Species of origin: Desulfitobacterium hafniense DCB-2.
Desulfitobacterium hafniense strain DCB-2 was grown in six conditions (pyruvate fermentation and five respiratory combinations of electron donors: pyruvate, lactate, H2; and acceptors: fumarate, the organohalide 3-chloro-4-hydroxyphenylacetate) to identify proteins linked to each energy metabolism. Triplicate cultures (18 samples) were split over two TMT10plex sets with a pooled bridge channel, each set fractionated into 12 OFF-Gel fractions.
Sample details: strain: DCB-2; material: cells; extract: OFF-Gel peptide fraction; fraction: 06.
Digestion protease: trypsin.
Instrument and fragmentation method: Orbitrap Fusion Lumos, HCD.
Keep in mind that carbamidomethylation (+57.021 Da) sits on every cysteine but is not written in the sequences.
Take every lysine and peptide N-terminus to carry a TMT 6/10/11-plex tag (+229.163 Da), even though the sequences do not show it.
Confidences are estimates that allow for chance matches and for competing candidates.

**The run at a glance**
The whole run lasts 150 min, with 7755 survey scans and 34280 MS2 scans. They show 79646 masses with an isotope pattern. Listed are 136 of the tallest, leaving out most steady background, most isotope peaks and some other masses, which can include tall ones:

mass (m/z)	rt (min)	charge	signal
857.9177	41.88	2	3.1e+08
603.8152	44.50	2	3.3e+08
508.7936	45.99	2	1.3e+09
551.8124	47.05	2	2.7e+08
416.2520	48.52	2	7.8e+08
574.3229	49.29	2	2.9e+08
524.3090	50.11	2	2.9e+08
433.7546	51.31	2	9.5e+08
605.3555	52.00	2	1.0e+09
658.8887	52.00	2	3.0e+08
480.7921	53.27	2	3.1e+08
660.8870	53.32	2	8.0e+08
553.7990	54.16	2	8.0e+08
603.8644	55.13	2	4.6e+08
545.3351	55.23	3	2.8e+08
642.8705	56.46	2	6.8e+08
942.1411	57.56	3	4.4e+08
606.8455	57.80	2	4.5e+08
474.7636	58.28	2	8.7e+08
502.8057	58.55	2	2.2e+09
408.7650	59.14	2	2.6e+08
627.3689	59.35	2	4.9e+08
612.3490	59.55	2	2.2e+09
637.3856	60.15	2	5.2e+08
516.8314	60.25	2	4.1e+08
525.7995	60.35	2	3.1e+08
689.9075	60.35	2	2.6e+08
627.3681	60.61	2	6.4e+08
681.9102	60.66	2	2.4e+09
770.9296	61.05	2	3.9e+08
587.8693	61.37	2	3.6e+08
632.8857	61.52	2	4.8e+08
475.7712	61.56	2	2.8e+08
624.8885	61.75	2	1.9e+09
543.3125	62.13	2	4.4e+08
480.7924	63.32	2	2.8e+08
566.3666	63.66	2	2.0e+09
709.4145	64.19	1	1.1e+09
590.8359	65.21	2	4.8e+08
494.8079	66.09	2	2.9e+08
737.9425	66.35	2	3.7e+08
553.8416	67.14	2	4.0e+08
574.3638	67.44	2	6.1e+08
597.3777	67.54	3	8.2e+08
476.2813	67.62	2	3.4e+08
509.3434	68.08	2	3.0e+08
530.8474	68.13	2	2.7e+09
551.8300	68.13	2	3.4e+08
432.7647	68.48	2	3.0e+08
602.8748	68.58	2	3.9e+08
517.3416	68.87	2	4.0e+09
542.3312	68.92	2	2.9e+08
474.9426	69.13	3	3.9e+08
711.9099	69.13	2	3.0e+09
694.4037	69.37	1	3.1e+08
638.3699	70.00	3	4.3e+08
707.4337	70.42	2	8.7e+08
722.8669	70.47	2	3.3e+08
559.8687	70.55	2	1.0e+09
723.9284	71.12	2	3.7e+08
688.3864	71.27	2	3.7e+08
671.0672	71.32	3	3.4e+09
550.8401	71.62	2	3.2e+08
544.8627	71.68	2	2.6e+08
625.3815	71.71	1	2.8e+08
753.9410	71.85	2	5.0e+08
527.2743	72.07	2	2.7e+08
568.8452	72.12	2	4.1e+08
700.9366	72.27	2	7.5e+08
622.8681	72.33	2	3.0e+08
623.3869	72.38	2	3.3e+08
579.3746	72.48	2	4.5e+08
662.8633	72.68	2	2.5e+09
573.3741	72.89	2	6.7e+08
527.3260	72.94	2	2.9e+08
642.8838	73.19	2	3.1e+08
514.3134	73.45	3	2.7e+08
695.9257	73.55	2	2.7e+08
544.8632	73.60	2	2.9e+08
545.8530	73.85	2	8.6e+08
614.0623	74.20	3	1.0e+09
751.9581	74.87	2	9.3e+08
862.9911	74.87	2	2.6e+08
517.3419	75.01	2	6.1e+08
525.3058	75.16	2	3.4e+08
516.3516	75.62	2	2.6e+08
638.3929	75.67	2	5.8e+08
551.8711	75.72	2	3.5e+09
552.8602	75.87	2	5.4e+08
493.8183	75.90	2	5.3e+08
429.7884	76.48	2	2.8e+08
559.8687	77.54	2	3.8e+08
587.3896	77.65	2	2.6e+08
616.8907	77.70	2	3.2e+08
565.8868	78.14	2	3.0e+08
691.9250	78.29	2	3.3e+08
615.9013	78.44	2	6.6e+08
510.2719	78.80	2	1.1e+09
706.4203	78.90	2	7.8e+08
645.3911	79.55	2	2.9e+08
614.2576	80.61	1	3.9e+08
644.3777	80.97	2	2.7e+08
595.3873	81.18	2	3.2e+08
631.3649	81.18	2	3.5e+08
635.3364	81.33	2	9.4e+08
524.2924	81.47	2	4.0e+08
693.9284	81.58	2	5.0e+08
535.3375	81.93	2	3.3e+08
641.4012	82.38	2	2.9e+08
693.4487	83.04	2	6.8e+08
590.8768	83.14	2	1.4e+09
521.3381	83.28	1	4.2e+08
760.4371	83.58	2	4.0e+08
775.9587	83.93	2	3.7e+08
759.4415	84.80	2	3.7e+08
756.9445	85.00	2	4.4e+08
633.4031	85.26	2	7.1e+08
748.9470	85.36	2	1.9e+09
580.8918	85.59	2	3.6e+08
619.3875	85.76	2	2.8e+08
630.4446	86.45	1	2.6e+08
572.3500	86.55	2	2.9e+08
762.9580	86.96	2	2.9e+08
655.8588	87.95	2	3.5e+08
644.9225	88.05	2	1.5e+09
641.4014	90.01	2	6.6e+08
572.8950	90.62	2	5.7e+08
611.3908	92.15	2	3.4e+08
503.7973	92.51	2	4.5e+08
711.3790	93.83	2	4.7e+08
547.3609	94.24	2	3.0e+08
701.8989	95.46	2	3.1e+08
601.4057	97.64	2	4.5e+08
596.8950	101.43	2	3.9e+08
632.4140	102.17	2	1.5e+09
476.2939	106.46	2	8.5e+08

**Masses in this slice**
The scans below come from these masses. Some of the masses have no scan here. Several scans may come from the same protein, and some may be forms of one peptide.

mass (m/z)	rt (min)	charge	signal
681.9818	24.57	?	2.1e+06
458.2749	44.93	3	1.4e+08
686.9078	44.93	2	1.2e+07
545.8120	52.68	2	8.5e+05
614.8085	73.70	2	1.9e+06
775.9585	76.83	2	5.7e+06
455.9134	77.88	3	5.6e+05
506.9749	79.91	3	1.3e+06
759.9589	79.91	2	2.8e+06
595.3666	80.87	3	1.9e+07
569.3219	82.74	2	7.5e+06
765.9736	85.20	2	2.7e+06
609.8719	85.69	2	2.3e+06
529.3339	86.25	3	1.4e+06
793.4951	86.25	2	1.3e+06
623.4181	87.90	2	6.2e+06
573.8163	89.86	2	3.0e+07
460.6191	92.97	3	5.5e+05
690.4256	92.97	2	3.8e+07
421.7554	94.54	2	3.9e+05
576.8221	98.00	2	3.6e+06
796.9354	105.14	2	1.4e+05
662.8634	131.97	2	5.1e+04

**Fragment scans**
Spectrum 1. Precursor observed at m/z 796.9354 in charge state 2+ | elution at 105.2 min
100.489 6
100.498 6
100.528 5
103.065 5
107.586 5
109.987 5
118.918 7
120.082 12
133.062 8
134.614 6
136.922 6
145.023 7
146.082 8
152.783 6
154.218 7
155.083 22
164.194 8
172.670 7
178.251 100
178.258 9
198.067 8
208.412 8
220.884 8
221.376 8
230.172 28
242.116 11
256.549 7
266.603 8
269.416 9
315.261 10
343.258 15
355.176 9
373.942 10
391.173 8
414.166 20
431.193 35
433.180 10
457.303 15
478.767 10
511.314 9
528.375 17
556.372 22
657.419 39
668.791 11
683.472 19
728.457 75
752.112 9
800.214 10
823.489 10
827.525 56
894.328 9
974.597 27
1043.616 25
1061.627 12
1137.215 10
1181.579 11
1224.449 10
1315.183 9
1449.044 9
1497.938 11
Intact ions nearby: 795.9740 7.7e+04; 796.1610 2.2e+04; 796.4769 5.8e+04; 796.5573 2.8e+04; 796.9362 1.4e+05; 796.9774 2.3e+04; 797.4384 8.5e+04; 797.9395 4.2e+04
Interpretation: LGGVTAVFSTPGSGN
Confidence in the match: 99%
Peak identities: 120.082 -> immonium F, 133.062 -> y1, 155.083 -> PG internal, 230.172 -> whole tag, 242.116 -> PGS internal, 315.261 -> a1, 343.258 -> b1, 414.166 -> y5-NH3, 431.193 -> y5, 457.303 -> b3, 528.375 -> a4, 556.372 -> b4, 657.419 -> b5, 728.457 -> b6, 827.525 -> b7, 974.597 -> b8, 1043.616 -> b9-H2O, 1061.627 -> b9

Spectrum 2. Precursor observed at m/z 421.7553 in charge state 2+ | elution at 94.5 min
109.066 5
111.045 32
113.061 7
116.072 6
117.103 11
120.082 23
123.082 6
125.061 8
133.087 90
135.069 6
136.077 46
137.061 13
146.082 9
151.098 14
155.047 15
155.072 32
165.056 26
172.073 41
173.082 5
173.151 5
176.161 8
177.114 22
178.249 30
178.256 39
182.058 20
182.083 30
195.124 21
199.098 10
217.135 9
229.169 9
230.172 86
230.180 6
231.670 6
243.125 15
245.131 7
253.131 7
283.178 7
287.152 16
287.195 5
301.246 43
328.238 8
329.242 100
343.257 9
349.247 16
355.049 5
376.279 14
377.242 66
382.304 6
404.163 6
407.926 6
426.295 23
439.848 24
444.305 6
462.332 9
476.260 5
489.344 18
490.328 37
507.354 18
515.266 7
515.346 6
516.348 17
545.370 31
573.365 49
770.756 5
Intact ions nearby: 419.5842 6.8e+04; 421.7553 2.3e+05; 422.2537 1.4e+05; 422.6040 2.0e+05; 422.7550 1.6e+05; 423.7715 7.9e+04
Interpretation: unassigned

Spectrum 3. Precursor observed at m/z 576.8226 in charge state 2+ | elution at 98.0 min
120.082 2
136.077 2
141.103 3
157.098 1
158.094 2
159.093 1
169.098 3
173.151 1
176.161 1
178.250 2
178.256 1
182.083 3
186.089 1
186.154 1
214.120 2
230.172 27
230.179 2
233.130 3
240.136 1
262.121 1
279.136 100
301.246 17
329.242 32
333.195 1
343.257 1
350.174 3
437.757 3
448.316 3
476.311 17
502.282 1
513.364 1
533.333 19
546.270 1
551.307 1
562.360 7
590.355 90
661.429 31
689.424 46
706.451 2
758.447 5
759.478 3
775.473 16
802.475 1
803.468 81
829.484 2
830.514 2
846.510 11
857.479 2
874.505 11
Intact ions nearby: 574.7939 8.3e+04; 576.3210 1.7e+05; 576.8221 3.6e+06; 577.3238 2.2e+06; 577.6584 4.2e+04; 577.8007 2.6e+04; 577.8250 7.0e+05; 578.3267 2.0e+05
Interpretation: VFGGVNAPY
Confidence in the match: 99%
Peak identities: 120.082 -> immonium F, 136.077 -> immonium Y, 141.103 -> AP-CO internal, 157.098 -> GV internal, 158.094 -> NA-CO internal, 169.098 -> AP internal, 182.083 -> y1, 186.089 -> NA internal, 214.120 -> VN internal, 230.172 -> whole tag, 262.121 -> FGG internal, 279.136 -> y2, 301.246 -> a1, 329.242 -> b1, 350.174 -> y3, 448.316 -> a2, 476.311 -> b2, 533.333 -> b3, 562.360 -> a4, 590.355 -> b4, 661.429 -> a5, 689.424 -> b5, 775.473 -> a6, 803.468 -> b6, 846.510 -> a7, 857.479 -> b7-NH3, 874.505 -> b7

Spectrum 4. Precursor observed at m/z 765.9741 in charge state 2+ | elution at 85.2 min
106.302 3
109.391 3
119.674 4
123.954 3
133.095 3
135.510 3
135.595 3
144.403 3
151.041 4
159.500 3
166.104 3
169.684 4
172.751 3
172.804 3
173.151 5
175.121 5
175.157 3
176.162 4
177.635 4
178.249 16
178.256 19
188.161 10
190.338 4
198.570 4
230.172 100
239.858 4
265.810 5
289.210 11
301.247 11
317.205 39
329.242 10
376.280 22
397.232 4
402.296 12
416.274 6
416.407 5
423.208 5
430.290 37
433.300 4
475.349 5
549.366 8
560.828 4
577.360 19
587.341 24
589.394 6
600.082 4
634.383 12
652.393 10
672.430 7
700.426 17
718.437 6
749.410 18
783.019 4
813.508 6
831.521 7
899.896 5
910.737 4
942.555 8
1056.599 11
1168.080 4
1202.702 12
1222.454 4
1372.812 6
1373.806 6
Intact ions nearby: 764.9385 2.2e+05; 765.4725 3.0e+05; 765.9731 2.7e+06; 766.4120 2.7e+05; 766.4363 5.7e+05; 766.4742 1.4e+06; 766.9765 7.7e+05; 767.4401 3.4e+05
Interpretation: VSGNLIENVK
Confidence in the match: 99%
Peak identities: 230.172 -> whole tag, 301.247 -> a1, 329.242 -> b1, 376.280 -> y1, 416.274 -> b2, 475.349 -> y2, 587.341 -> b4, 589.394 -> y3, 672.430 -> a5, 700.426 -> b5, 718.437 -> y4, 813.508 -> b6, 831.521 -> y5, 942.555 -> b7, 1056.599 -> b8, 1202.702 -> y9

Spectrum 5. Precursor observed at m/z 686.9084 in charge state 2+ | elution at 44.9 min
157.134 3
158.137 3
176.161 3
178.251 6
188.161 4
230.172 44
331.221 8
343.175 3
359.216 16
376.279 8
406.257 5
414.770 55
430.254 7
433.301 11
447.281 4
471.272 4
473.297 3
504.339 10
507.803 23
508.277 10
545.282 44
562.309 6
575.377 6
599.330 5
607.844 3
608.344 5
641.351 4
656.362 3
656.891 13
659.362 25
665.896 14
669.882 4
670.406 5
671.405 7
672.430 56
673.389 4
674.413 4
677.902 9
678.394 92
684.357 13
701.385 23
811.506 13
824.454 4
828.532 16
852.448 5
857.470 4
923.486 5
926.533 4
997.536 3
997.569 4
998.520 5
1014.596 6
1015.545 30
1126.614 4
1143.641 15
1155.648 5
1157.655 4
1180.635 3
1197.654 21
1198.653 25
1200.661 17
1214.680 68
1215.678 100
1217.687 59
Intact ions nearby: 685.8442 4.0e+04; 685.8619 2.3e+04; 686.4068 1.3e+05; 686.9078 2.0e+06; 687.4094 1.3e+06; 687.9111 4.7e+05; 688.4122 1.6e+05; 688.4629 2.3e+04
Interpretation: EADRPAAGK
Confidence in the match: 99%
Peak identities: 230.172 -> whole tag, 331.221 -> a1, 343.175 -> ADR internal, 359.216 -> b1, 376.279 -> y1, 406.257 -> y6-NH3++, 414.770 -> y6++, 430.254 -> b2, 433.301 -> y2, 504.339 -> y3, 507.803 -> y8++, 545.282 -> b3, 575.377 -> y4, 672.430 -> y5, 673.389 -> a4, 677.902 -> precursor-H2O++, 678.394 -> precursor-NH3++, 684.357 -> b4-NH3, 701.385 -> b4, 811.506 -> y6-NH3, 828.532 -> y6, 852.448 -> b6-NH3, 923.486 -> b7-NH3, 926.533 -> y7-NH3, 997.536 -> b8, 997.569 -> y8-NH3, 1014.596 -> y8

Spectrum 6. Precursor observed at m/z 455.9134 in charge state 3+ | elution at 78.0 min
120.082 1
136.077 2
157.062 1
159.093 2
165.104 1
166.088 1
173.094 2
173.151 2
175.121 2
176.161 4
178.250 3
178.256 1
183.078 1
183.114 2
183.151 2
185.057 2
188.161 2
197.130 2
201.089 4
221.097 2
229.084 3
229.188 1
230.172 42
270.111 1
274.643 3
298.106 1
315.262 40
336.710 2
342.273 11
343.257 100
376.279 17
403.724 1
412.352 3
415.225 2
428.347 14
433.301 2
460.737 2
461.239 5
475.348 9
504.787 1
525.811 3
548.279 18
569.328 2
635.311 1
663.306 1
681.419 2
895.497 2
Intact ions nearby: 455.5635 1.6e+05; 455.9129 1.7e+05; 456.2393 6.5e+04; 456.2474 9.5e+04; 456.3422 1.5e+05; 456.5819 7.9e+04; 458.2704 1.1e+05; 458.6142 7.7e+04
Interpretation: unknown

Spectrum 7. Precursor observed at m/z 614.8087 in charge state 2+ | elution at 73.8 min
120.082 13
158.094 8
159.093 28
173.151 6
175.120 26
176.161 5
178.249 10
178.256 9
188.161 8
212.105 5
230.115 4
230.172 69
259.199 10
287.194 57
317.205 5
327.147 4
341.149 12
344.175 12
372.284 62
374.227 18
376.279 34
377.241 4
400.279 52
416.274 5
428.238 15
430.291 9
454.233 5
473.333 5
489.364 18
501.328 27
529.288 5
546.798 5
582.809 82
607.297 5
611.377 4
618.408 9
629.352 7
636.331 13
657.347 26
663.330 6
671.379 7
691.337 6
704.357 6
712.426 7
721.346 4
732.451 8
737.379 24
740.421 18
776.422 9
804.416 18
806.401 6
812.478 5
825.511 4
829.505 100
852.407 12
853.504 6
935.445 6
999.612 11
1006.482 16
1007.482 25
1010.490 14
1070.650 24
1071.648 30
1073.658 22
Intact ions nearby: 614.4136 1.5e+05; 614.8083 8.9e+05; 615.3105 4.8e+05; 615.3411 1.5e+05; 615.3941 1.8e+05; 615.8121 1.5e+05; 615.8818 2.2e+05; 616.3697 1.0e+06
Interpretation: M(+15.99)DTQFWR
Confidence in the match: 90%
Peak identities: 120.082 -> immonium F, 158.094 -> y1-NH3, 159.093 -> immonium W, 175.120 -> y1, 230.172 -> whole tag, 344.175 -> y2-NH3, 428.238 -> b2-CH4SO, 529.288 -> b3-CH4SO, 582.809 -> precursor-CH4SO++, 636.331 -> y4, 657.347 -> b4-CH4SO, 721.346 -> b4, 737.379 -> y5, 804.416 -> b5-CH4SO, 852.407 -> y6

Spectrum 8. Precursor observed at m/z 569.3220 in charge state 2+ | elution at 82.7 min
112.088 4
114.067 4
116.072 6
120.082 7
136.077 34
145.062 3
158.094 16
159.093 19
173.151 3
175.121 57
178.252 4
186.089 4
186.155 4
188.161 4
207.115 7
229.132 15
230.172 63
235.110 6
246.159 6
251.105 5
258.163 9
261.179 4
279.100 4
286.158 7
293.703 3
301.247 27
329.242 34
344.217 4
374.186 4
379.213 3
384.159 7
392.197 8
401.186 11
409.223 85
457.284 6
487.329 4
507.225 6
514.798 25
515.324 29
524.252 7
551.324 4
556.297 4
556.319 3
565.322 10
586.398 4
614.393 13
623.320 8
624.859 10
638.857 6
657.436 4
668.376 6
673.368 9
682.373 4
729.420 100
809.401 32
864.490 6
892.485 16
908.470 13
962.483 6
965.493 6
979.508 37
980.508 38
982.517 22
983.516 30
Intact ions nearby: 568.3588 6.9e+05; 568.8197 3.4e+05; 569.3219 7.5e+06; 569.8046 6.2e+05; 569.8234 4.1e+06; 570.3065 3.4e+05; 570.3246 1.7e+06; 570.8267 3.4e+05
Interpretation: VWVDYAR
Confidence in the match: 99%
Peak identities: 112.088 -> immonium R-NH3, 136.077 -> immonium Y, 158.094 -> y1-NH3, 159.093 -> immonium W, 175.121 -> y1, 207.115 -> YA-CO internal, 229.132 -> y2-NH3, 230.172 -> whole tag, 235.110 -> YA internal, 246.159 -> y2, 251.105 -> DY-CO internal, 258.163 -> WV-CO internal, 279.100 -> DY internal, 286.158 -> WV internal, 301.247 -> a1, 329.242 -> b1, 392.197 -> y3-NH3, 401.186 -> WVD internal, 409.223 -> y3, 487.329 -> a2, 507.225 -> y4-NH3, 515.324 -> b2, 524.252 -> y4, 586.398 -> a3, 614.393 -> b3, 623.320 -> y5, 729.420 -> b4, 809.401 -> y6, 864.490 -> a5, 892.485 -> b5

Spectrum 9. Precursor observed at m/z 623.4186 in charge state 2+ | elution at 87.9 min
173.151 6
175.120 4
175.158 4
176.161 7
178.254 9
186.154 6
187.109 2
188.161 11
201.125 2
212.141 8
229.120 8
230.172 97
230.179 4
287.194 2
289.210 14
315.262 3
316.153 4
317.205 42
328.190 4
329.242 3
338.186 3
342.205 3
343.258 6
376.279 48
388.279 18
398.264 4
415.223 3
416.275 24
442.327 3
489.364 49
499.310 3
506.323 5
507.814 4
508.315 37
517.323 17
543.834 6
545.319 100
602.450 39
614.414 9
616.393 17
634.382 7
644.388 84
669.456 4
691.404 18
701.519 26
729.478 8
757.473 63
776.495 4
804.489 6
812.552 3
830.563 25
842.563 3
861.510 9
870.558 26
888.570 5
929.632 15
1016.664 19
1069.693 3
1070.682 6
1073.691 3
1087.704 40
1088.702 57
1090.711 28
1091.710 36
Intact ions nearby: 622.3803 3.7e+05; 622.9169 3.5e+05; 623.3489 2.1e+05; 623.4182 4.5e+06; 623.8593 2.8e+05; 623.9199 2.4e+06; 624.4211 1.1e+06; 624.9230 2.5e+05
Interpretation: SVEVILK
Confidence in the match: 99%
Peak identities: 201.125 -> VE-CO internal, 229.120 -> VE internal, 230.172 -> whole tag, 289.210 -> a1, 317.205 -> b1, 328.190 -> VEV internal, 342.205 -> EVI internal, 376.279 -> y1, 388.279 -> a2, 398.264 -> b2-H2O, 416.275 -> b2, 489.364 -> y2, 517.323 -> a3, 545.319 -> b3, 602.450 -> y3, 614.414 -> precursor-H2O++, 616.393 -> a4, 644.388 -> b4, 701.519 -> y4, 729.478 -> a5, 757.473 -> b5, 812.552 -> y5-H2O, 830.563 -> y5, 842.563 -> a6, 870.558 -> b6, 929.632 -> y6

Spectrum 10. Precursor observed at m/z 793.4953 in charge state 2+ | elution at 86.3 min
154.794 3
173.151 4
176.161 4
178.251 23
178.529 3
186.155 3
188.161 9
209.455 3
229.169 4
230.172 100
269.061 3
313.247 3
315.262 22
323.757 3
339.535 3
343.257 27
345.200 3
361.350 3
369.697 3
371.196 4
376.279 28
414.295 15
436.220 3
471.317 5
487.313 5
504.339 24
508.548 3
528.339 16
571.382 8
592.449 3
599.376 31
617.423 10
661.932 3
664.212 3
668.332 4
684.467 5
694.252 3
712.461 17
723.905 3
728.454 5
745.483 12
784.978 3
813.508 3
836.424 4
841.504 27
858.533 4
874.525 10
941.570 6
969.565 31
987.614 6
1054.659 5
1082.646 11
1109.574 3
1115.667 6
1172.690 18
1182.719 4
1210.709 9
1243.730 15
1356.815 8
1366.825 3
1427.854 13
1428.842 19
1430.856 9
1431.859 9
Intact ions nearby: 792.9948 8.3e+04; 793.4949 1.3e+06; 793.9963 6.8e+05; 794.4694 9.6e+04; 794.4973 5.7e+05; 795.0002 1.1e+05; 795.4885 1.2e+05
Interpretation: LAGGALEQIQK
Confidence in the match: 99%
Peak identities: 230.172 -> whole tag, 315.262 -> a1, 343.257 -> b1, 371.196 -> LEQ internal, 376.279 -> y1, 414.295 -> b2, 471.317 -> b3, 487.313 -> y2-NH3, 504.339 -> y2, 528.339 -> b4, 571.382 -> a5, 599.376 -> b5, 617.423 -> y3, 684.467 -> a6, 712.461 -> b6, 728.454 -> y4-NH3, 745.483 -> y4, 784.978 -> precursor-NH3++, 813.508 -> a7, 841.504 -> b7, 874.525 -> y5, 941.570 -> a8, 969.565 -> b8, 987.614 -> y6, 1054.659 -> a9, 1082.646 -> b9, 1115.667 -> y8, 1172.690 -> y9, 1182.719 -> a10, 1210.709 -> b10, 1243.730 -> y10

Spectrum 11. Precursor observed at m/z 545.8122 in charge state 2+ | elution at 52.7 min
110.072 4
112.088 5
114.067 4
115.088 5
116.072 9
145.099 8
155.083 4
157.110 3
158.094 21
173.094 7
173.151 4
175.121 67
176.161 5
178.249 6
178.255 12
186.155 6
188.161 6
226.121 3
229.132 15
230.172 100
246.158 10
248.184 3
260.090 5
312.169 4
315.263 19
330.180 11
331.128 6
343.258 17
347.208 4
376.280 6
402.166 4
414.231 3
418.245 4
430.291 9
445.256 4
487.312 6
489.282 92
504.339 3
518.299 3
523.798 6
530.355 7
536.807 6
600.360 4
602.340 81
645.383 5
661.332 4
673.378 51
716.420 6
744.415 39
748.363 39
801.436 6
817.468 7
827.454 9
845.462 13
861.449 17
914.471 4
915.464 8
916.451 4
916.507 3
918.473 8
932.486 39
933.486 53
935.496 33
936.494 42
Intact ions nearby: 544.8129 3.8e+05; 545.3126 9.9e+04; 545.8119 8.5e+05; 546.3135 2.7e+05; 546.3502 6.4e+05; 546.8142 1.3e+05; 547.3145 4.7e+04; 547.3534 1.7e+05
Interpretation: LSGDAATAR
Confidence in the match: 99%
Peak identities: 112.088 -> immonium R-NH3, 145.099 -> AT-CO internal, 155.083 -> AT-H2O internal, 157.110 -> y1-H2O, 158.094 -> y1-NH3, 173.094 -> AT internal, 175.121 -> y1, 229.132 -> y2-NH3, 230.172 -> whole tag, 246.158 -> y2, 260.090 -> SGD internal, 315.263 -> a1, 330.180 -> y3-NH3, 331.128 -> SGDA internal, 343.258 -> b1, 347.208 -> y3, 418.245 -> y4, 430.291 -> b2, 487.312 -> b3, 489.282 -> y5, 536.807 -> precursor-H2O++, 602.340 -> b4, 645.383 -> a5, 661.332 -> y7, 673.378 -> b5, 716.420 -> a6, 744.415 -> b6, 748.363 -> y8, 817.468 -> a7, 827.454 -> b7-H2O, 845.462 -> b7, 916.507 -> b8

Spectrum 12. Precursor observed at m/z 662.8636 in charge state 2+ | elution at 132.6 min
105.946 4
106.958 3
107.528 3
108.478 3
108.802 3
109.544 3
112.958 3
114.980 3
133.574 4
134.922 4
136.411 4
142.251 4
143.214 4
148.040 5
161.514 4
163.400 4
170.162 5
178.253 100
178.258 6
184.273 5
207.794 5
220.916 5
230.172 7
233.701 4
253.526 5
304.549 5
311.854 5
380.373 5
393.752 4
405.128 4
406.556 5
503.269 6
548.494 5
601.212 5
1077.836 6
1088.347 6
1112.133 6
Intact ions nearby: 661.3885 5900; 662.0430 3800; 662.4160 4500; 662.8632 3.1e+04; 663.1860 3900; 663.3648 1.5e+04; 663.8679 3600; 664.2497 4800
Interpretation: no reliable match

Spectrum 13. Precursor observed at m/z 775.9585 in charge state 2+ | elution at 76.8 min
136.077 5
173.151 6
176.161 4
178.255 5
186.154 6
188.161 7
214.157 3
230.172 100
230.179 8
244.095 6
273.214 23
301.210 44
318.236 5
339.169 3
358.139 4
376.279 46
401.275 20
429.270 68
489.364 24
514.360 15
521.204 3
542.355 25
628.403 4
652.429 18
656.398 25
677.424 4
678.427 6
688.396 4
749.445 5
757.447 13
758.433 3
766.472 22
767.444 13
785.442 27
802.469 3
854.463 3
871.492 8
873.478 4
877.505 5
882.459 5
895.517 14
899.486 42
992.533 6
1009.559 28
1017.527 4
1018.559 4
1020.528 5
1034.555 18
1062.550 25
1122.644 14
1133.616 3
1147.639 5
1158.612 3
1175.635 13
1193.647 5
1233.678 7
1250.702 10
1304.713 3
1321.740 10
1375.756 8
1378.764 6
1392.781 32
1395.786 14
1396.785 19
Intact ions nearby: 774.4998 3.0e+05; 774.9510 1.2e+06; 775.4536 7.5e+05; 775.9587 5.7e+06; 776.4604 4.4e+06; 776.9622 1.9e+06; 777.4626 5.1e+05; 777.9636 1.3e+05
Interpretation: AQINENYLK
Confidence in the match: 99%
Peak identities: 136.077 -> immonium Y, 230.172 -> whole tag, 244.095 -> NE internal, 273.214 -> a1, 301.210 -> b1, 358.139 -> NEN internal, 376.279 -> y1, 401.275 -> a2, 429.270 -> b2, 489.364 -> y2, 514.360 -> a3, 521.204 -> NENY internal, 542.355 -> b3, 628.403 -> a4, 652.429 -> y3, 656.398 -> b4, 749.445 -> y4-NH3, 757.447 -> a5, 766.472 -> y4, 767.444 -> precursor-NH3++, 785.442 -> b5, 871.492 -> a6, 877.505 -> y5-H2O, 882.459 -> b6-NH3, 895.517 -> y5, 899.486 -> b6, 992.533 -> y6-NH3, 1009.559 -> y6, 1034.555 -> a7, 1062.550 -> b7, 1122.644 -> y7, 1147.639 -> a8, 1158.612 -> b8-NH3, 1175.635 -> b8, 1233.678 -> y8-NH3, 1250.702 -> y8

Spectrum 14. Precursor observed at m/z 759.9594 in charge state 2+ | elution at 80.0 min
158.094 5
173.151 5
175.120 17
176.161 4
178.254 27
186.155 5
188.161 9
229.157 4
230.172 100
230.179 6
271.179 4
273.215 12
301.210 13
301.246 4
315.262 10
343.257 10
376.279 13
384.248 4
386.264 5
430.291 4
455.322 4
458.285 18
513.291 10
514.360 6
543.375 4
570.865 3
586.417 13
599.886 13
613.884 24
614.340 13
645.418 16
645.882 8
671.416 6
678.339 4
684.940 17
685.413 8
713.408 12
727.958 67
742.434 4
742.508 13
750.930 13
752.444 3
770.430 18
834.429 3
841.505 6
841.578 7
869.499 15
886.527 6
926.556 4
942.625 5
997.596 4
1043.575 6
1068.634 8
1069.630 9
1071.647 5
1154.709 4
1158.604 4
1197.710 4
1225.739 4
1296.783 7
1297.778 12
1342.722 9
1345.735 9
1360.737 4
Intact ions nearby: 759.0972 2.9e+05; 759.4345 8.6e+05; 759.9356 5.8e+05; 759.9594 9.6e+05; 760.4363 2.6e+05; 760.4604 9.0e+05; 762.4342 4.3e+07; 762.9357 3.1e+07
Interpretation: AM(+15.99)ETVGVKPL
Confidence in the match: 90%
Peak identities: 229.157 -> y2, 230.172 -> whole tag, 273.215 -> a1, 301.210 -> b1, 384.248 -> b2-CH4SO, 513.291 -> b3-CH4SO, 586.417 -> y3, 614.340 -> b4-CH4SO, 645.882 -> b8++, 678.339 -> b4, 713.408 -> b5-CH4SO, 727.958 -> precursor-CH4SO++, 742.508 -> y5, 770.430 -> b6-CH4SO, 834.429 -> b6, 841.578 -> y6, 869.499 -> b7-CH4SO, 942.625 -> y7, 1154.709 -> y9-CH4SO

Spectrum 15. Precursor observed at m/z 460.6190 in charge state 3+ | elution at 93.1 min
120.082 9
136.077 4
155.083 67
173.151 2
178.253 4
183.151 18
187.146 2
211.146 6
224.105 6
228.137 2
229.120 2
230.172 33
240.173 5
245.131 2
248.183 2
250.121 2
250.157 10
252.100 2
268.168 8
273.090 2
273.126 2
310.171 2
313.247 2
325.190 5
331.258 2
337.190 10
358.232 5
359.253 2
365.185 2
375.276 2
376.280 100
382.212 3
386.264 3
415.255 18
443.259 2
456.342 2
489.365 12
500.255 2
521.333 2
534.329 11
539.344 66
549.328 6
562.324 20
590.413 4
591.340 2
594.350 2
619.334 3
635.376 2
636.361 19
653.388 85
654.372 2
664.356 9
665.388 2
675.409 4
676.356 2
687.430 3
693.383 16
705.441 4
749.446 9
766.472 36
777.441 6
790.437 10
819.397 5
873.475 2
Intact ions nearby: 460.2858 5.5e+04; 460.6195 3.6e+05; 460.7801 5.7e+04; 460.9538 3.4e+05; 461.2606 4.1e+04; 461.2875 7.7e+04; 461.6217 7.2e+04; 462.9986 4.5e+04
Interpretation: QGFLDTLK
Confidence in the match: 99%
Peak identities: 120.082 -> immonium F, 230.172 -> whole tag, 358.232 -> b1, 359.253 -> y1-NH3, 376.280 -> y1, 415.255 -> b2, 489.365 -> y2, 534.329 -> a3, 562.324 -> b3, 590.413 -> y3, 675.409 -> b4, 687.430 -> y4-H2O, 705.441 -> y4, 790.437 -> b5, 873.475 -> b6-H2O

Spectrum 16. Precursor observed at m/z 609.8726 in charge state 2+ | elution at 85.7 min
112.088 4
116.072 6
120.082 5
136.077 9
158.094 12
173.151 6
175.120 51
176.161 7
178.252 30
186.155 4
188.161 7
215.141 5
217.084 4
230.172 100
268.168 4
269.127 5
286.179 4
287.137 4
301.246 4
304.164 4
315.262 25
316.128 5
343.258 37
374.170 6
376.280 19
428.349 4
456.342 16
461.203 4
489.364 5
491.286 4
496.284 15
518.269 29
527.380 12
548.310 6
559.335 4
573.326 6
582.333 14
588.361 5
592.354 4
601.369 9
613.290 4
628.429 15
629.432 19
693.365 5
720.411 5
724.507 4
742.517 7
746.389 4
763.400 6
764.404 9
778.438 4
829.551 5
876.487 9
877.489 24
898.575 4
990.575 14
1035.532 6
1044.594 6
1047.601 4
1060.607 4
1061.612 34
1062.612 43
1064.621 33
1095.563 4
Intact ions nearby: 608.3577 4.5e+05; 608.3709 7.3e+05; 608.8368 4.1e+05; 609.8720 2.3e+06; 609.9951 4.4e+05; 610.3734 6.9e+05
Interpretation: LLATISSER
Confidence in the match: 99%
Peak identities: 112.088 -> immonium R-NH3, 158.094 -> y1-NH3, 175.120 -> y1, 230.172 -> whole tag, 268.168 -> LAT-H2O internal, 286.179 -> LAT internal, 287.137 -> y2-NH3, 304.164 -> y2, 315.262 -> a1, 343.258 -> b1, 374.170 -> y3-NH3, 428.349 -> a2, 456.342 -> b2, 461.203 -> y4-NH3, 527.380 -> b3, 628.429 -> b4, 763.400 -> y7, 876.487 -> y8

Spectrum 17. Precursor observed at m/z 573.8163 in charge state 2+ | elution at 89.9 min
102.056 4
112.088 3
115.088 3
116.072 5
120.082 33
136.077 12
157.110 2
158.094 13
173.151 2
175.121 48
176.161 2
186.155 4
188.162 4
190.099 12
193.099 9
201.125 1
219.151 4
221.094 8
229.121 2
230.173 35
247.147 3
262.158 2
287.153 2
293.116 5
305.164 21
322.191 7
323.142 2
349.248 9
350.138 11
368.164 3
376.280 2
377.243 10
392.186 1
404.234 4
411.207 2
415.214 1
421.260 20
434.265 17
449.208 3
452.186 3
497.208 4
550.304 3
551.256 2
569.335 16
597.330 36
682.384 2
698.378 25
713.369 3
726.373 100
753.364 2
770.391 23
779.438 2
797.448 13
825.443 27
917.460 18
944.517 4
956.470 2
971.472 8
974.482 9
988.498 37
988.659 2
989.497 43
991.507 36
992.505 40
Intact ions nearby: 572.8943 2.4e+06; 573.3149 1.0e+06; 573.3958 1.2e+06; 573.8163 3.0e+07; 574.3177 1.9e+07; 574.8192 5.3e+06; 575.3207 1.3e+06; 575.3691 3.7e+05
Interpretation: FGYEVFR
Confidence in the match: 99%
Peak identities: 102.056 -> immonium E, 112.088 -> immonium R-NH3, 120.082 -> immonium F, 136.077 -> immonium Y, 157.110 -> y1-H2O, 158.094 -> y1-NH3, 175.121 -> y1, 193.099 -> GY-CO internal, 201.125 -> EV-CO internal, 219.151 -> VF-CO internal, 221.094 -> GY internal, 229.121 -> EV internal, 230.173 -> whole tag, 247.147 -> VF internal, 293.116 -> YE internal, 305.164 -> y2-NH3, 322.191 -> y2, 349.248 -> a1, 350.138 -> GYE internal, 377.243 -> b1, 392.186 -> YEV internal, 404.234 -> y3-NH3, 421.260 -> y3, 434.265 -> b2, 449.208 -> GYEV internal, 550.304 -> y4, 569.335 -> a3, 597.330 -> b3, 698.378 -> a4, 713.369 -> y5, 726.373 -> b4, 753.364 -> y6-NH3, 770.391 -> y6, 797.448 -> a5, 825.443 -> b5

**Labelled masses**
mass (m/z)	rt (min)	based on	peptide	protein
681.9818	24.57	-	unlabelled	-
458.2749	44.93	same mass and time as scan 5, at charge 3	EADRPAAGK	DUF1330 domain-containing protein (B8FUT8)
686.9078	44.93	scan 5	EADRPAAGK	DUF1330 domain-containing protein (B8FUT8)
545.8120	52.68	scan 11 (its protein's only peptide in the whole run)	LSGDAATAR	Pyruvate phosphate dikinase PEP/pyruvate-binding (B8FPE4) (rests on one peptide)
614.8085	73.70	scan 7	M(+15.99)DTQFWR	ABC transporter related (B8FVR6)
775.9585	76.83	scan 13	AQINENYLK	dapL
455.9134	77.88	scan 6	unlabelled	-
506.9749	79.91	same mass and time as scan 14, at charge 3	AM(+15.99)ETVGVKPL	pepT
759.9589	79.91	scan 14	AM(+15.99)ETVGVKPL	pepT
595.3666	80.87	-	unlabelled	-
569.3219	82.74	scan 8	VWVDYAR	dapL
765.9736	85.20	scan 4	VSGNLIENVK	ABC transporter related (B8FVR6)
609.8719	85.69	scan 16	LLATISSER	Uncharacterized protein (B8FRX7)
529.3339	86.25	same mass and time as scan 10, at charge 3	LAGGALEQIQK	Histidinol-phosphatase (B8FT79)
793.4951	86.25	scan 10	LAGGALEQIQK	Histidinol-phosphatase (B8FT79)
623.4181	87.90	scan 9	SVEVILK	pepT
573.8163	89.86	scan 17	FGYEVFR	nuoB
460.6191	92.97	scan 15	QGFLDTLK	ABC transporter substrate-binding protein (B8FXD3)
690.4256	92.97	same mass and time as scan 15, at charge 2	QGFLDTLK	ABC transporter substrate-binding protein (B8FXD3)
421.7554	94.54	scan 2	unlabelled	-
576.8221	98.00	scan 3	VFGGVNAPY	dapL
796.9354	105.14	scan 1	LGGVTAVFSTPGSGN	Amidohydrolase (B8G2C7)
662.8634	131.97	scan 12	unlabelled	-

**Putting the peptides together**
- Scans 3, 8 and 13: 3 peptides of LL-diaminopimelate aminotransferase (dapL, Q18T09). These scans cover residues 2-10, 201-207 and 340-348 of its 411 residues.
- Scans 4 and 7: 2 peptides of ABC transporter related (Dhaf_4465, B8FVR6). These scans cover residues 363-372 and 476-482 of its 649 residues.
- Scans 9 and 14: 2 peptides of Peptidase T (pepT, B8G1J0). These scans cover residues 339-348 and 393-399 of its 410 residues.